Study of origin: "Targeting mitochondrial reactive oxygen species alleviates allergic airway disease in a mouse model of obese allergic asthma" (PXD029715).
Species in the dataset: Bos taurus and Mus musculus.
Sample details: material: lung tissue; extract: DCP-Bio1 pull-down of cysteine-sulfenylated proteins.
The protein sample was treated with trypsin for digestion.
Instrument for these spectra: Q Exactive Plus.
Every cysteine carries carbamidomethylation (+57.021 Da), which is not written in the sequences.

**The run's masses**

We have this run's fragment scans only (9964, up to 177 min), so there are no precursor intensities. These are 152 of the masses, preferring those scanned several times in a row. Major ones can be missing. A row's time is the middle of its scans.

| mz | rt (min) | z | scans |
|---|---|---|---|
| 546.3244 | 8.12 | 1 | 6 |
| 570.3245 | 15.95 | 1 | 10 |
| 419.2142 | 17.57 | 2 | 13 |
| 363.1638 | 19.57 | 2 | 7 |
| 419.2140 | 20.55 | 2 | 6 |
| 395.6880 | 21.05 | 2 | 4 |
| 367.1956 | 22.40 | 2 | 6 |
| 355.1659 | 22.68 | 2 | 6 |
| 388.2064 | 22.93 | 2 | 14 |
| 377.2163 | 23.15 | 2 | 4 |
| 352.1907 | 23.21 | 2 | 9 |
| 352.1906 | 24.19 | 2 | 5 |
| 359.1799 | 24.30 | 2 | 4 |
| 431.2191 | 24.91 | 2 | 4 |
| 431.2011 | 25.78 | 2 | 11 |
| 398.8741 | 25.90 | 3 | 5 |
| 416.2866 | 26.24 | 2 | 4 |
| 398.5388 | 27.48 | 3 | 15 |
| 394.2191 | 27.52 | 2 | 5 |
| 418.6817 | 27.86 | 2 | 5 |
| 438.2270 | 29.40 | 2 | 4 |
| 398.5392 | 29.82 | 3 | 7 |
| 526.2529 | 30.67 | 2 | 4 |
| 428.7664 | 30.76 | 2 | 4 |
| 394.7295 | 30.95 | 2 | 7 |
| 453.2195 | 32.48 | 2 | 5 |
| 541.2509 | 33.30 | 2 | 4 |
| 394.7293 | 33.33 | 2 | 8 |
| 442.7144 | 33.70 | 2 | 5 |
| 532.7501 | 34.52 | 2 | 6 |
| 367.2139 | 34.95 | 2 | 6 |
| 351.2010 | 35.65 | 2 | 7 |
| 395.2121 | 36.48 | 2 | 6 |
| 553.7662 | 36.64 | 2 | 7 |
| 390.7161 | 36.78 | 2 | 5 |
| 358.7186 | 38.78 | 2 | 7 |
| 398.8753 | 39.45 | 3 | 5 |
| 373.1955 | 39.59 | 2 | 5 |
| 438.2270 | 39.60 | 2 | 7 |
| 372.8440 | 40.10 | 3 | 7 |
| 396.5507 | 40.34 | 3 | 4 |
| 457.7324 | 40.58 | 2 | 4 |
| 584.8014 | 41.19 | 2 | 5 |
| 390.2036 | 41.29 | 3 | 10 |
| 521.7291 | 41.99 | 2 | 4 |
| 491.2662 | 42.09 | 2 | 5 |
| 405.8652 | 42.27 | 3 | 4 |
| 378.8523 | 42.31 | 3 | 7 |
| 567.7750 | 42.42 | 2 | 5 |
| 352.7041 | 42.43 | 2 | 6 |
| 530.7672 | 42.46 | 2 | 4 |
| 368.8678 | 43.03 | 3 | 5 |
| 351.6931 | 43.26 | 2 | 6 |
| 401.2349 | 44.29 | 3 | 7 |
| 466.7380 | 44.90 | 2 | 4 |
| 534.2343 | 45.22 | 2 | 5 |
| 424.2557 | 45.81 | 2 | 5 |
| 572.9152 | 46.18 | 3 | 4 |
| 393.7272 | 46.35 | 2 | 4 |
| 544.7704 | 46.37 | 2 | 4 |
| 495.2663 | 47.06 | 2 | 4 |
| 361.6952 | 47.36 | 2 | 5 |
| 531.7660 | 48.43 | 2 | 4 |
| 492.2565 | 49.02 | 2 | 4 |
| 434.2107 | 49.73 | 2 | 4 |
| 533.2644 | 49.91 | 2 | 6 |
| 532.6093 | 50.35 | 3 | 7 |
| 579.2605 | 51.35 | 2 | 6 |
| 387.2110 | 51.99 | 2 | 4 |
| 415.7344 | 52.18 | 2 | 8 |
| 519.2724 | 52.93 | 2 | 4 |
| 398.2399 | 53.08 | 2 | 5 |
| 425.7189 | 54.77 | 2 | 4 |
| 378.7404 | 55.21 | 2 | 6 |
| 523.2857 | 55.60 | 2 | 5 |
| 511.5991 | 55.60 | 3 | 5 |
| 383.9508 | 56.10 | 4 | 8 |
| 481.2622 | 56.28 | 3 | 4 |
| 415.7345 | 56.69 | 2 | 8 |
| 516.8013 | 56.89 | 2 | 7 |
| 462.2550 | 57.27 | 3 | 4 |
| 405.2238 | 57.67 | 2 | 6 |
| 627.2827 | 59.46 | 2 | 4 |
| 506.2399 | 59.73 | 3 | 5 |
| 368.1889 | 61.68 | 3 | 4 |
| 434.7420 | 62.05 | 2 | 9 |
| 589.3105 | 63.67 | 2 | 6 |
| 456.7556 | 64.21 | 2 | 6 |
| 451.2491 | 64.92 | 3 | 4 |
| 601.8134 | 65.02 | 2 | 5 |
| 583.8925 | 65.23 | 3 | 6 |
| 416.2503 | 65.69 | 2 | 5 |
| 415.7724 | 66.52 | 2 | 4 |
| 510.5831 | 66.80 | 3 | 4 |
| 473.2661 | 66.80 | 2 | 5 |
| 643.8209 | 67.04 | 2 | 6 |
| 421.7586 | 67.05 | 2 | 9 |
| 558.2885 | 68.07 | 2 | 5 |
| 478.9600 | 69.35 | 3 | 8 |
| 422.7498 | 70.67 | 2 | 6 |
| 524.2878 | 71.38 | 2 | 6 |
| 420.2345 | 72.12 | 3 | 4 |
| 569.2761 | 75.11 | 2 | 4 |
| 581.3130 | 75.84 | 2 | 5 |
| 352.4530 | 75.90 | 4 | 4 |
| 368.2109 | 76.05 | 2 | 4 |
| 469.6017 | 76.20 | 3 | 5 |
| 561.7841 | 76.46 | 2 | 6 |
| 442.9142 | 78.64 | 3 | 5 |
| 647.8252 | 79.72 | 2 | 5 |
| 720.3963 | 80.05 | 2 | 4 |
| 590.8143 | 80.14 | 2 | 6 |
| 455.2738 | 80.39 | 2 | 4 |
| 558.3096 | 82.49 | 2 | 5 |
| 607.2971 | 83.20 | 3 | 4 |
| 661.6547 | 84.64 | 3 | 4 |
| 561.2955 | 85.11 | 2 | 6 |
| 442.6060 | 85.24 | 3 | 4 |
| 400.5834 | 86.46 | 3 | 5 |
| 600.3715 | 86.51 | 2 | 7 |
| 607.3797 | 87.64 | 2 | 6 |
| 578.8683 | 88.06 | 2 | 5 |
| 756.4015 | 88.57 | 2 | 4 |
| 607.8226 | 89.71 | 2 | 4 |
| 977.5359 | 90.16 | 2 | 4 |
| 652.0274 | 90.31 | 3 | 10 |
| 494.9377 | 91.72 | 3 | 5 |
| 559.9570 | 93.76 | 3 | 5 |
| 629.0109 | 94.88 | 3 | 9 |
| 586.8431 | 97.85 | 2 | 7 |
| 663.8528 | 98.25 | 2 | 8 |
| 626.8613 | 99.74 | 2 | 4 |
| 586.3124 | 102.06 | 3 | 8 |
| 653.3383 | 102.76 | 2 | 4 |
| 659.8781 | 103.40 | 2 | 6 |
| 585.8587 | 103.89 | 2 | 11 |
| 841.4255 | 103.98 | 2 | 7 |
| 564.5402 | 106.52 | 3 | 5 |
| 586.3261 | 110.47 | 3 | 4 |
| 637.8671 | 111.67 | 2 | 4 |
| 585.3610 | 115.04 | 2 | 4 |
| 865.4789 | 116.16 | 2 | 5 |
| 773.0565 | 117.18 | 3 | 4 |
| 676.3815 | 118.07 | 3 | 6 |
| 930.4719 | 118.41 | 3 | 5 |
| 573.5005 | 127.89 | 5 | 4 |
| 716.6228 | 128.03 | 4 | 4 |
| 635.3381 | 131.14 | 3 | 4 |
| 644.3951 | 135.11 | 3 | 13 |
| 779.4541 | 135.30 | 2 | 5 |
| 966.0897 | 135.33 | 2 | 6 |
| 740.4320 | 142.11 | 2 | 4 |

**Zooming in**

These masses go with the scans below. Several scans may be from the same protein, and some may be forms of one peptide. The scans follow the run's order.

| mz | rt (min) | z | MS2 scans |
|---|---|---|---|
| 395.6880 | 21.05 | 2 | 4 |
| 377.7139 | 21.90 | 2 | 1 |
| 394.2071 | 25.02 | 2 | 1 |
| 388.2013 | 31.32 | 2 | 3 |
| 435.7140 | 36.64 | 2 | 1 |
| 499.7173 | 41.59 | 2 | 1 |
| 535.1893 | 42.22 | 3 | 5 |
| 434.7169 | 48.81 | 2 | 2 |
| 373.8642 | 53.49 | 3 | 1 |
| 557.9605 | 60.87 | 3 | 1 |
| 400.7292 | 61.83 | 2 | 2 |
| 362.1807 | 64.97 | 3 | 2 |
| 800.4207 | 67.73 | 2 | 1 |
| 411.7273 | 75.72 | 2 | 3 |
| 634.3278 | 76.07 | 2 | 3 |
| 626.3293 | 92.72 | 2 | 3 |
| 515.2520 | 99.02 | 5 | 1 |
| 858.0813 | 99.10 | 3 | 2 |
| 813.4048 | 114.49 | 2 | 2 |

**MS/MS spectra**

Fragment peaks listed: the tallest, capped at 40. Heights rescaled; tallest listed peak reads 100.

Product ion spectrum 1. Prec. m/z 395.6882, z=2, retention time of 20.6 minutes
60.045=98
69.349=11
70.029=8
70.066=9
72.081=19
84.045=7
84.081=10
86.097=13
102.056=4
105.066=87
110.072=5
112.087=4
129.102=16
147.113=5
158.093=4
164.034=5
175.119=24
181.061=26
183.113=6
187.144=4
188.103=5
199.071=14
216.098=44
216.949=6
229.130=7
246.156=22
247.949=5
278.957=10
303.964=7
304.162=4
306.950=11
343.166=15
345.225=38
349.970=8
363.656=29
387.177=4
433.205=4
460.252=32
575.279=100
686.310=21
Interpreted peaks:
175.119 y1
246.156 y2
345.225 y3
460.252 y4
575.279 y5
216.098 b2
158.093 y1-NH3
229.130 y2-NH3
686.310 y6-NH3
343.166 y6-H2O^2
199.071 b2-NH3
60.045 a1
188.103 a2
387.177 prec-NH3^2
72.081 immonium V
84.045 immonium Q-NH3
112.087 immonium R-NH3
Hits:
#1 SQDDVAR: 99%

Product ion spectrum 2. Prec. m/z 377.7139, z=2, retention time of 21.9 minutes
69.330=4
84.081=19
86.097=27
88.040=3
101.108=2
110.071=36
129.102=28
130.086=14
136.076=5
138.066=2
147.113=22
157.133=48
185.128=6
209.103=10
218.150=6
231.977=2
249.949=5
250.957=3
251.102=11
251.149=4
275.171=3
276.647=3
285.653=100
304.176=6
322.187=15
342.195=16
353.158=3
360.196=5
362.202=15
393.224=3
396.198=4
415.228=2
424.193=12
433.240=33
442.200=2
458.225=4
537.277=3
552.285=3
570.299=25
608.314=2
Interpreted peaks:
147.113 y1
218.150 y2
275.171 y3
362.202 y4
433.240 y5
570.299 y6
285.653 y6^2
342.195 y7^2
185.128 b2
322.187 b3
393.224 b4
537.277 b6
608.314 b7
129.102 y1-H2O
130.086 y1-NH3
415.228 y5-H2O
552.285 y6-H2O
276.647 y6-H2O^2
304.176 b3-H2O
157.133 a2
209.103 HA internal
251.149 LH internal
353.158 HASG internal
84.081 immonium K-NH3
86.097 immonium L/I
101.108 immonium K
110.071 immonium H
Hits:
#1 ALHASGAK: 99%

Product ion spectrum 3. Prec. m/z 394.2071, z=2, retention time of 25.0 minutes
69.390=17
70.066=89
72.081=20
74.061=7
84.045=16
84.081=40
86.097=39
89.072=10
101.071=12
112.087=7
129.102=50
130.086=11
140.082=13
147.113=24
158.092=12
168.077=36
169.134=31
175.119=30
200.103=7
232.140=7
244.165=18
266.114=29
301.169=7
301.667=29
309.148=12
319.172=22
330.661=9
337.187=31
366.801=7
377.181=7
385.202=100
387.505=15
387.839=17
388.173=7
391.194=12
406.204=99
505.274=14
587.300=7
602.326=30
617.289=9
Interpreted peaks:
175.119 y1
232.140 y2
319.172 y3
406.204 y4
505.274 y5
602.326 y6
301.667 y6^2
168.077 b2-H2O
266.114 b3-NH3
101.071 a1
158.092 a2
385.202 prec-H2O^2
70.066 immonium P
72.081 immonium V
84.045 immonium Q-NH3
112.087 immonium R-NH3
Hits:
#1 QGPVSSGR: 99%

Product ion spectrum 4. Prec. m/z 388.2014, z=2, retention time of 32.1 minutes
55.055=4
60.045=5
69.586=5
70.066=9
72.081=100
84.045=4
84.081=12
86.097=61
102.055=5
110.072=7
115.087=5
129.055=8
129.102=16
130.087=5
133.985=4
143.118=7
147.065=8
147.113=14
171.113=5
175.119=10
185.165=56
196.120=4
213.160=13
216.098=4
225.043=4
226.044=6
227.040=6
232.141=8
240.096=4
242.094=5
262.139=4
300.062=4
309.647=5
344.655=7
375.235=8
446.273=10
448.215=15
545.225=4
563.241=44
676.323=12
Interpreted peaks:
175.119 y1
232.141 y2
448.215 y4
563.241 y5
676.323 y6
213.160 b2
216.098 y4-NH3^2
545.225 y5-H2O
185.165 a2
60.045 immonium S
72.081 immonium V
84.045 immonium E-H2O
86.097 immonium L/I
102.055 immonium E
Hits:
#1 VLDSEGR: 98%

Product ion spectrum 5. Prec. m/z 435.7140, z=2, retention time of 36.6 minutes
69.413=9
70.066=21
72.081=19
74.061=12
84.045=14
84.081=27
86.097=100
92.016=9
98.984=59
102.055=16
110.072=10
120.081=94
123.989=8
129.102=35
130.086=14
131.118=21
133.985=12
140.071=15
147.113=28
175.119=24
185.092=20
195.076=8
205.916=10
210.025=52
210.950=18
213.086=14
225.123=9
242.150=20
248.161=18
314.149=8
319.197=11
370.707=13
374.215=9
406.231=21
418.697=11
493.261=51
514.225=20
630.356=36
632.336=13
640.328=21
Interpreted peaks:
147.113 y1
248.161 y2
319.197 y3
406.231 y4
493.261 y5
640.328 y6
129.102 y1-H2O
130.086 y1-NH3
213.086 b2-H2O
102.055 a1
74.061 immonium T
84.045 immonium E-H2O
84.081 immonium K-NH3
120.081 immonium F
Hits:
#1 ETFSSATK: 98%

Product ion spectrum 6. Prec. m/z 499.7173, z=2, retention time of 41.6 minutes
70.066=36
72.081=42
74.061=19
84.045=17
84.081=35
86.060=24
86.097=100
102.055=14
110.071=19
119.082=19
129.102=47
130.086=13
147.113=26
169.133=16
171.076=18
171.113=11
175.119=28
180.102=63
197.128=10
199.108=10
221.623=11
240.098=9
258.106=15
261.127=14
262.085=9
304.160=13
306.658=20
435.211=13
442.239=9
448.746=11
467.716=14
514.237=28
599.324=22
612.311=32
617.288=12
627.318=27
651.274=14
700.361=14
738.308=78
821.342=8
Interpreted peaks:
175.119 y1
304.160 y2
651.274 y5
738.308 y6
261.127 b2
821.342 y7-CH4SO
197.128 b2-CH4SO
467.716 prec-CH4SO^2
84.045 immonium E-H2O
86.097 immonium L/I
102.055 immonium E
Hits:
#1 LM(ox)SSMEER: 98%

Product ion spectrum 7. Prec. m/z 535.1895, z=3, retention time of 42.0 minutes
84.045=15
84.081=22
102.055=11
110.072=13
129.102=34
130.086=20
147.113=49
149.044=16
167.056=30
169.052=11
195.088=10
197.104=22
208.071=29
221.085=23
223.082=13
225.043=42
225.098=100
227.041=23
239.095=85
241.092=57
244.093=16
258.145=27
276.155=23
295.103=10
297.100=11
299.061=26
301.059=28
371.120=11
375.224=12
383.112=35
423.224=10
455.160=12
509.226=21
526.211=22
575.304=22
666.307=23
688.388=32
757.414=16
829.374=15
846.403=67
Interpreted peaks: nothing assigned
Hits: unassigned

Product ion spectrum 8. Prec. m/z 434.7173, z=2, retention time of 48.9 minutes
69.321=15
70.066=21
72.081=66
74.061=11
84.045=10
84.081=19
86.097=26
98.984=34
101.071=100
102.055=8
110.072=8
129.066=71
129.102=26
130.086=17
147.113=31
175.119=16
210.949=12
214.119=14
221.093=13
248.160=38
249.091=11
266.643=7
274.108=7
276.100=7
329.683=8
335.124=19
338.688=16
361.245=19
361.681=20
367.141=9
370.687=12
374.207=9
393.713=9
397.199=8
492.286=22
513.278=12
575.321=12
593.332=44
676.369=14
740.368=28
Interpreted peaks:
147.113 y1
248.160 y2
361.245 y3
492.286 y4
593.332 y5
740.368 y6
370.687 y6^2
129.066 b2
276.100 b3
129.102 y1-H2O
130.086 y1-NH3
575.321 y5-H2O
676.369 y6-CH4SO
338.688 y6-CH4SO^2
361.681 y6-H2O^2
397.199 y7-H2O^2
101.071 a2
221.093 M(ox)T-CO internal
249.091 M(ox)T internal
74.061 immonium T
84.081 immonium K-NH3
86.097 immonium L/I
Hits:
#1 GAM(ox)TMLTK: 99%

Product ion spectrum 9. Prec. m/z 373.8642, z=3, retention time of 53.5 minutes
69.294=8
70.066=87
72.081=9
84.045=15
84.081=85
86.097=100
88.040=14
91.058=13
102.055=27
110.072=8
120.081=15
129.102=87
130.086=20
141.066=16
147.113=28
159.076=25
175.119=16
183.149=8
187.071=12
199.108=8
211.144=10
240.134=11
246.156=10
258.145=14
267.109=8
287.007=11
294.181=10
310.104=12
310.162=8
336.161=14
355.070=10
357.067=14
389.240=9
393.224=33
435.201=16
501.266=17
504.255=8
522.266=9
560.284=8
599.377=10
Interpreted peaks:
175.119 y1
246.156 y2
393.224 y3
522.266 y4
310.162 y5^2
501.266 b5
504.255 y4-H2O
211.144 b2-NH3
240.134 VSA-H2O internal
258.145 VSA internal
70.066 immonium P
72.081 immonium V
84.045 immonium E-H2O
84.081 immonium K-NH3
88.040 immonium D
102.055 immonium E
120.081 immonium F
Hits:
#1 KVSADPEFAR: 99%

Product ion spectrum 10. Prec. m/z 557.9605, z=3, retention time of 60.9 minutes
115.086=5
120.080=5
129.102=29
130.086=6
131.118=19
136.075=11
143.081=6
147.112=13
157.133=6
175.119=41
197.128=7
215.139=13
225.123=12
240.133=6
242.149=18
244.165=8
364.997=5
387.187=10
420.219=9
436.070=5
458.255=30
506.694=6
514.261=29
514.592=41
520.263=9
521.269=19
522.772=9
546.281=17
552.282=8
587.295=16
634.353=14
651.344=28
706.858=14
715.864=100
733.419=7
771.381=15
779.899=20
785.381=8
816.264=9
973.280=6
Interpreted peaks:
175.119 y1
458.255 y7^2
522.772 y8^2
587.295 y9^2
651.344 y10^2
715.864 y11^2
779.899 y12^2
520.263 y12^3
242.149 b2
785.381 y6-NH3
514.261 y8-NH3^2
706.858 y11-H2O^2
771.381 y12-NH3^2
225.123 b2-NH3
552.282 prec-NH3^3
387.187 EKE internal
Hits:
#1 LQEKEELRELNDR: 99%

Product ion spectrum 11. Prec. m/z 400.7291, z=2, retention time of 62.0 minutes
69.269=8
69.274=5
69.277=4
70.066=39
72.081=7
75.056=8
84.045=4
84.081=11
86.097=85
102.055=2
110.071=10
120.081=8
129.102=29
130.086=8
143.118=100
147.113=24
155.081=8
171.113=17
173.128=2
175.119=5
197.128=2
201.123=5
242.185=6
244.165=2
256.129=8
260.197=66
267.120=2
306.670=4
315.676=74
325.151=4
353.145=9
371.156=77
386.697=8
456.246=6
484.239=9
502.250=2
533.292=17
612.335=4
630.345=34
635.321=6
Interpreted peaks:
147.113 y1
260.197 y2
533.292 y5
630.345 y6
315.676 y6^2
171.113 b2
129.102 y1-H2O
130.086 y1-NH3
242.185 y2-H2O
612.335 y6-H2O
306.670 y6-H2O^2
143.118 a2
155.081 PG internal
197.128 VP internal
256.129 PGT internal
371.156 PGTD internal
484.239 PGTDL internal
70.066 immonium P
72.081 immonium V
84.081 immonium K-NH3
86.097 immonium L/I
Hits:
#1 AVPGTDLK: 95%

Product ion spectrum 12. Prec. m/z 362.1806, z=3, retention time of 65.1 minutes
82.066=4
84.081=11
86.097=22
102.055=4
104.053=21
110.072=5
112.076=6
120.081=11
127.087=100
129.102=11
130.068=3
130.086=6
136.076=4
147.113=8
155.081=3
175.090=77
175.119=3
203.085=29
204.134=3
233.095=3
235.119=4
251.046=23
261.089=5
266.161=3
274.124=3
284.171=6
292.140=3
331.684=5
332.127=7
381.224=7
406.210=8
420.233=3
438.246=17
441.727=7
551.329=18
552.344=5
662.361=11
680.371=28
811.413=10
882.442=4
Interpreted peaks:
147.113 y1
284.171 y2
381.224 y3
438.246 y4
551.329 y5
680.371 y6
811.413 y7
406.210 y7^2
882.442 y8
441.727 y8^2
203.085 b2
274.124 b3
129.102 y1-H2O
130.086 y1-NH3
266.161 y2-H2O
420.233 y4-H2O
662.361 y6-H2O
331.684 y6-H2O^2
175.090 a2
127.087 GP-CO internal
155.081 GP internal
233.095 ME-CO internal
235.119 PH internal
261.089 ME internal
292.140 GPH internal
332.127 AME internal
84.081 immonium K-NH3
86.097 immonium L/I
102.055 immonium E
104.053 immonium M
110.072 immonium H
Hits:
#1 AMAMELGPHK: 99%

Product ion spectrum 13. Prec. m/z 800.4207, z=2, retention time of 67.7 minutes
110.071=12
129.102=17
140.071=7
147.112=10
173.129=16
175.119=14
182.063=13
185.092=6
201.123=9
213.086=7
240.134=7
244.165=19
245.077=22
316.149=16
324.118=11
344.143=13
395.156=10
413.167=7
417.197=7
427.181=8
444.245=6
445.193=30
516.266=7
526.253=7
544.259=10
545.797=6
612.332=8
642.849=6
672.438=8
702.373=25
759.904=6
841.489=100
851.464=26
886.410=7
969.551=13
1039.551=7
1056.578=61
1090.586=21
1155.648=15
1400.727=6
Interpreted peaks:
175.119 y1
841.489 y7
969.551 y8
1056.578 y9
1155.648 y10
642.849 y11^2
201.123 b2
316.149 b3
445.193 b4
544.259 b5
1039.551 y9-NH3
427.181 b4-H2O
526.253 b5-H2O
173.129 a2
417.197 a4
516.266 a5
245.077 DE internal
344.143 DEV internal
Hits:
#1 SLDEVSQPAQELKR: 99%

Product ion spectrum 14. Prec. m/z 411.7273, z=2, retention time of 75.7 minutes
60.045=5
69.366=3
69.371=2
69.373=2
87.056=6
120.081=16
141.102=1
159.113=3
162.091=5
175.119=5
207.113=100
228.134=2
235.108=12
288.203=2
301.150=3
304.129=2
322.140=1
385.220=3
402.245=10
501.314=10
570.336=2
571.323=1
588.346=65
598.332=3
Interpreted peaks:
175.119 y1
288.203 y2
402.245 y3
501.314 y4
588.346 y5
235.108 b2
322.140 b3
385.220 y3-NH3
570.336 y5-H2O
571.323 y5-NH3
304.129 b3-H2O
60.045 a1
207.113 a2
228.134 NL internal
301.150 SVN internal
87.056 immonium N
120.081 immonium F
Hits:
#1 SFSVNLR: 99%

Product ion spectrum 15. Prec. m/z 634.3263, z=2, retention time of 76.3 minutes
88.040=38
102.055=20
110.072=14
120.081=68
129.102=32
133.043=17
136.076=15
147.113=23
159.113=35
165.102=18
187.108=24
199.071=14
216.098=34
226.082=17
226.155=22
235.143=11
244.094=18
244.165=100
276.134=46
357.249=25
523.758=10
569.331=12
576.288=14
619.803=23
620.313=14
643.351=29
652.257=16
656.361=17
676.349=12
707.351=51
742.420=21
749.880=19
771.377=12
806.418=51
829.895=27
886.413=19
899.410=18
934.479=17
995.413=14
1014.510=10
Interpreted peaks:
620.313 y5
707.351 y6
806.418 y7
934.479 y8
187.108 b2
643.351 y6-CH4SO
742.420 y7-CH4SO
159.113 a2
120.081 immonium F
Hits:
#1 SVFQVSQM(ox)VAR: 99%

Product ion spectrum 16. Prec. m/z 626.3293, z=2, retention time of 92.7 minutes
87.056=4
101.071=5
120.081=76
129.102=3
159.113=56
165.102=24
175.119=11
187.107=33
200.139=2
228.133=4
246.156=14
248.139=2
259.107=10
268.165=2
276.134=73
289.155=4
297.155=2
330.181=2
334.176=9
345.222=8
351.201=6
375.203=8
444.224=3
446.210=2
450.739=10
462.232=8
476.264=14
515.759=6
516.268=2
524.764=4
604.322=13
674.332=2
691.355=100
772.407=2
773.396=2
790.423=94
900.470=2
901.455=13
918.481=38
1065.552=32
Compared with scan 15, this peptide measures about 15.99 Da lighter. Shared peaks include that scan's b2. Shifted by that mass: scan 15's y5 to 604.322, y6 to 691.355, y7 to 790.423, y8 to 918.481.
Interpreted peaks:
175.119 y1
246.156 y2
345.222 y3
476.264 y4
604.322 y5
691.355 y6
790.423 y7
918.481 y8
1065.552 y9
187.107 b2
334.176 b3
462.232 b4
674.332 y6-NH3
772.407 y7-H2O
773.396 y7-NH3
900.470 y8-H2O
901.455 y8-NH3
450.739 y8-H2O^2
524.764 y9-NH3^2
444.224 b4-H2O
159.113 a2
200.139 QV-CO internal
228.133 QV internal
248.139 FQ-CO internal
276.134 FQ internal
375.203 VFQ internal
101.071 immonium Q
120.081 immonium F
Hits:
#1 SVFQVSQMVAR: 99%

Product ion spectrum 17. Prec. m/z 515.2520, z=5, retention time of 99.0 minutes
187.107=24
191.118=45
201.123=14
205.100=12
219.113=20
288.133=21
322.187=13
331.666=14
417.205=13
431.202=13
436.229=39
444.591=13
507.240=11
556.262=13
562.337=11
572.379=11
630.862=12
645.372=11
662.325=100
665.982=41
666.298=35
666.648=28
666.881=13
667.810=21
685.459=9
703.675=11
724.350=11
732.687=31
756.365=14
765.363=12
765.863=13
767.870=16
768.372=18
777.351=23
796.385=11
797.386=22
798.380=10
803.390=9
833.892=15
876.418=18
Interpreted peaks:
322.187 y2
436.229 y3
662.325 y5
331.666 y5^2
777.351 y6
876.418 y7
507.240 y8^2
765.363 y12^2
833.892 y13^2
556.262 y13^3
665.982 y16^3
703.675 y17^3
732.687 y18^3
756.365 y19^3
288.133 b3-H2O
191.118 FA-CO internal
201.123 SL internal
219.113 FA internal
765.863 y12^2+i
Hits:
#1 GTFASLSELHCDKLHVDPENFR: 99%

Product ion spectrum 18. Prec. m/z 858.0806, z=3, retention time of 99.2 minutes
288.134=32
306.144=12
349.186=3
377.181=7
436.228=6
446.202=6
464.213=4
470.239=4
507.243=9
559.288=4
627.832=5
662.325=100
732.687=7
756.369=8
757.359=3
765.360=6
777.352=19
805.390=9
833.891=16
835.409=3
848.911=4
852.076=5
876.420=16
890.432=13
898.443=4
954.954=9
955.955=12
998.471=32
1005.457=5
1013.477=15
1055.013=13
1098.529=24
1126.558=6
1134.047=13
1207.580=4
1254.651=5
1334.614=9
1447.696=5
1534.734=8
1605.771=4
The same neutral mass as scan 17, at another charge and at about the same time. The peaks in common include scan 17's y3, y5, y6, y7, y8^2, y12^2, y13^2 and y19^3.
Interpreted peaks:
436.228 y3
662.325 y5
777.352 y6
876.420 y7
1013.477 y8
507.243 y8^2
1126.558 y9
1254.651 y10
627.832 y10^2
765.360 y12^2
833.891 y13^2
890.432 y14^2
954.954 y15^2
998.471 y16^2
1055.013 y17^2
1098.529 y18^2
1134.047 y19^2
756.369 y19^3
1207.580 y20^2
805.390 y20^3
306.144 b3
377.181 b4
464.213 b5
848.911 b15^2
898.443 b16^2
955.955 b17^2
288.134 b3-H2O
446.202 b5-H2O
559.288 b6-H2O
349.186 a4
852.076 prec-H2O^3
Hits:
#1 GTFASLSELHCDKLHVDPENFR: 99%

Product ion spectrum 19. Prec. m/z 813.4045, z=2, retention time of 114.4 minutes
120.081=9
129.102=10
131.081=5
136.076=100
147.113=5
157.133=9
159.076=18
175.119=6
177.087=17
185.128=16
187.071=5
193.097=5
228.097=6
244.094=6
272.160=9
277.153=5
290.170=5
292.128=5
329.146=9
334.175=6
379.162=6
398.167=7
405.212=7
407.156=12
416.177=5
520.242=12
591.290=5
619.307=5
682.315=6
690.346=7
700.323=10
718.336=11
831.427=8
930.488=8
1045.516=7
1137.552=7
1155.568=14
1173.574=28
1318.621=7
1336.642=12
Interpreted peaks:
177.087 y2
290.170 y3
159.076 b2
718.336 b9
831.427 b10
930.488 b11
1045.516 b12
1173.574 b14
1336.642 b15
272.160 y3-H2O
228.097 b3-H2O
329.146 b4-H2O
416.177 b5-H2O
700.323 b9-H2O
1155.568 b14-H2O
1318.621 b15-H2O
131.081 a2
690.346 a9
157.133 LA-CO internal
185.128 LA internal
187.071 DA internal
244.094 DAG internal
277.153 YL internal
292.128 AGY internal
334.175 GYL internal
405.212 AGYL internal
407.156 DAGY internal
136.076 immonium Y
Hits:
#1 SASTSGGGILVDAGYLAS: 90%

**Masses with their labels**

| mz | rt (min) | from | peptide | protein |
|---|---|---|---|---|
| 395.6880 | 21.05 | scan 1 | SQDDVAR | Col6a3 |
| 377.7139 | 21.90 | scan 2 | ALHASGAK | Cbr2 |
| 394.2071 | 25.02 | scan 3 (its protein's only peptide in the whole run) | QGPVSSGR | Ltbp4 (rests on one peptide) |
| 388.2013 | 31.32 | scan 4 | VLDSEGR | Emilin1 (or a close relative) |
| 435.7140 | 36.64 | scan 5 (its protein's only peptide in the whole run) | ETFSSATK | Xxylt1 (rests on one peptide) |
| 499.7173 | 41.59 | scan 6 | LM(ox)SSMEER | Emilin1 |
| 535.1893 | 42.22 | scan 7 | unknown | - |
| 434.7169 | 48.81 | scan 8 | GAM(ox)TMLTK | Cbr2 |
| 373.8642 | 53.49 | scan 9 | KVSADPEFAR | Cbr2 |
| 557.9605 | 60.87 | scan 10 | LQEKEELRELNDR | Lmnb1 (or a close relative) |
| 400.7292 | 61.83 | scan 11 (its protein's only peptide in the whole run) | AVPGTDLK | Dmap1 (rests on one peptide) |
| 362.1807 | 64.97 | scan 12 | AMAMELGPHK | Cbr2 |
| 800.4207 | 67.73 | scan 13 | SLDEVSQPAQELKR | Col6a3 |
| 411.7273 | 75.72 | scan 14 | SFSVNLR | Cbr2 (or a close relative) |
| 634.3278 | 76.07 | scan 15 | SVFQVSQM(ox)VAR | Cbr2 |
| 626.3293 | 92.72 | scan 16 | SVFQVSQMVAR | Cbr2 |
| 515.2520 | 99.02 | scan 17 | GTFASLSELHCDKLHVDPENFR | Hbb-bs (or a close relative) |
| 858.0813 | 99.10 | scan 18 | GTFASLSELHCDKLHVDPENFR | Hbb-bs (or a close relative) |
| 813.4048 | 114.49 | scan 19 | SASTSGGGILVDAGYLAS | Cbr2 |

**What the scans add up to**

- Scans 1 and 13: 2 peptides of Collagen, type VI, alpha 3 (Col6a3, J3QQ16). These scans cover residues 153-166 and 942-948 of its 2677 residues.
- Scans 2, 8, 9, 12, 14, 15, 16 and 19: 7 peptides of Carbonyl reductase [NADPH] 2 (Cbr2, P08074). These scans cover residues 26-33, 103-120, 154-171, 189-198 and 227-244 of its 244 residues. 1 of the peptides could also come from a close relative.
- Scans 4 and 6: 2 peptides of EMILIN-1 (Emilin1, Q99K41). These scans cover residues 330-337 and 505-511 of its 1017 residues. 1 of the peptides could also come from a close relative.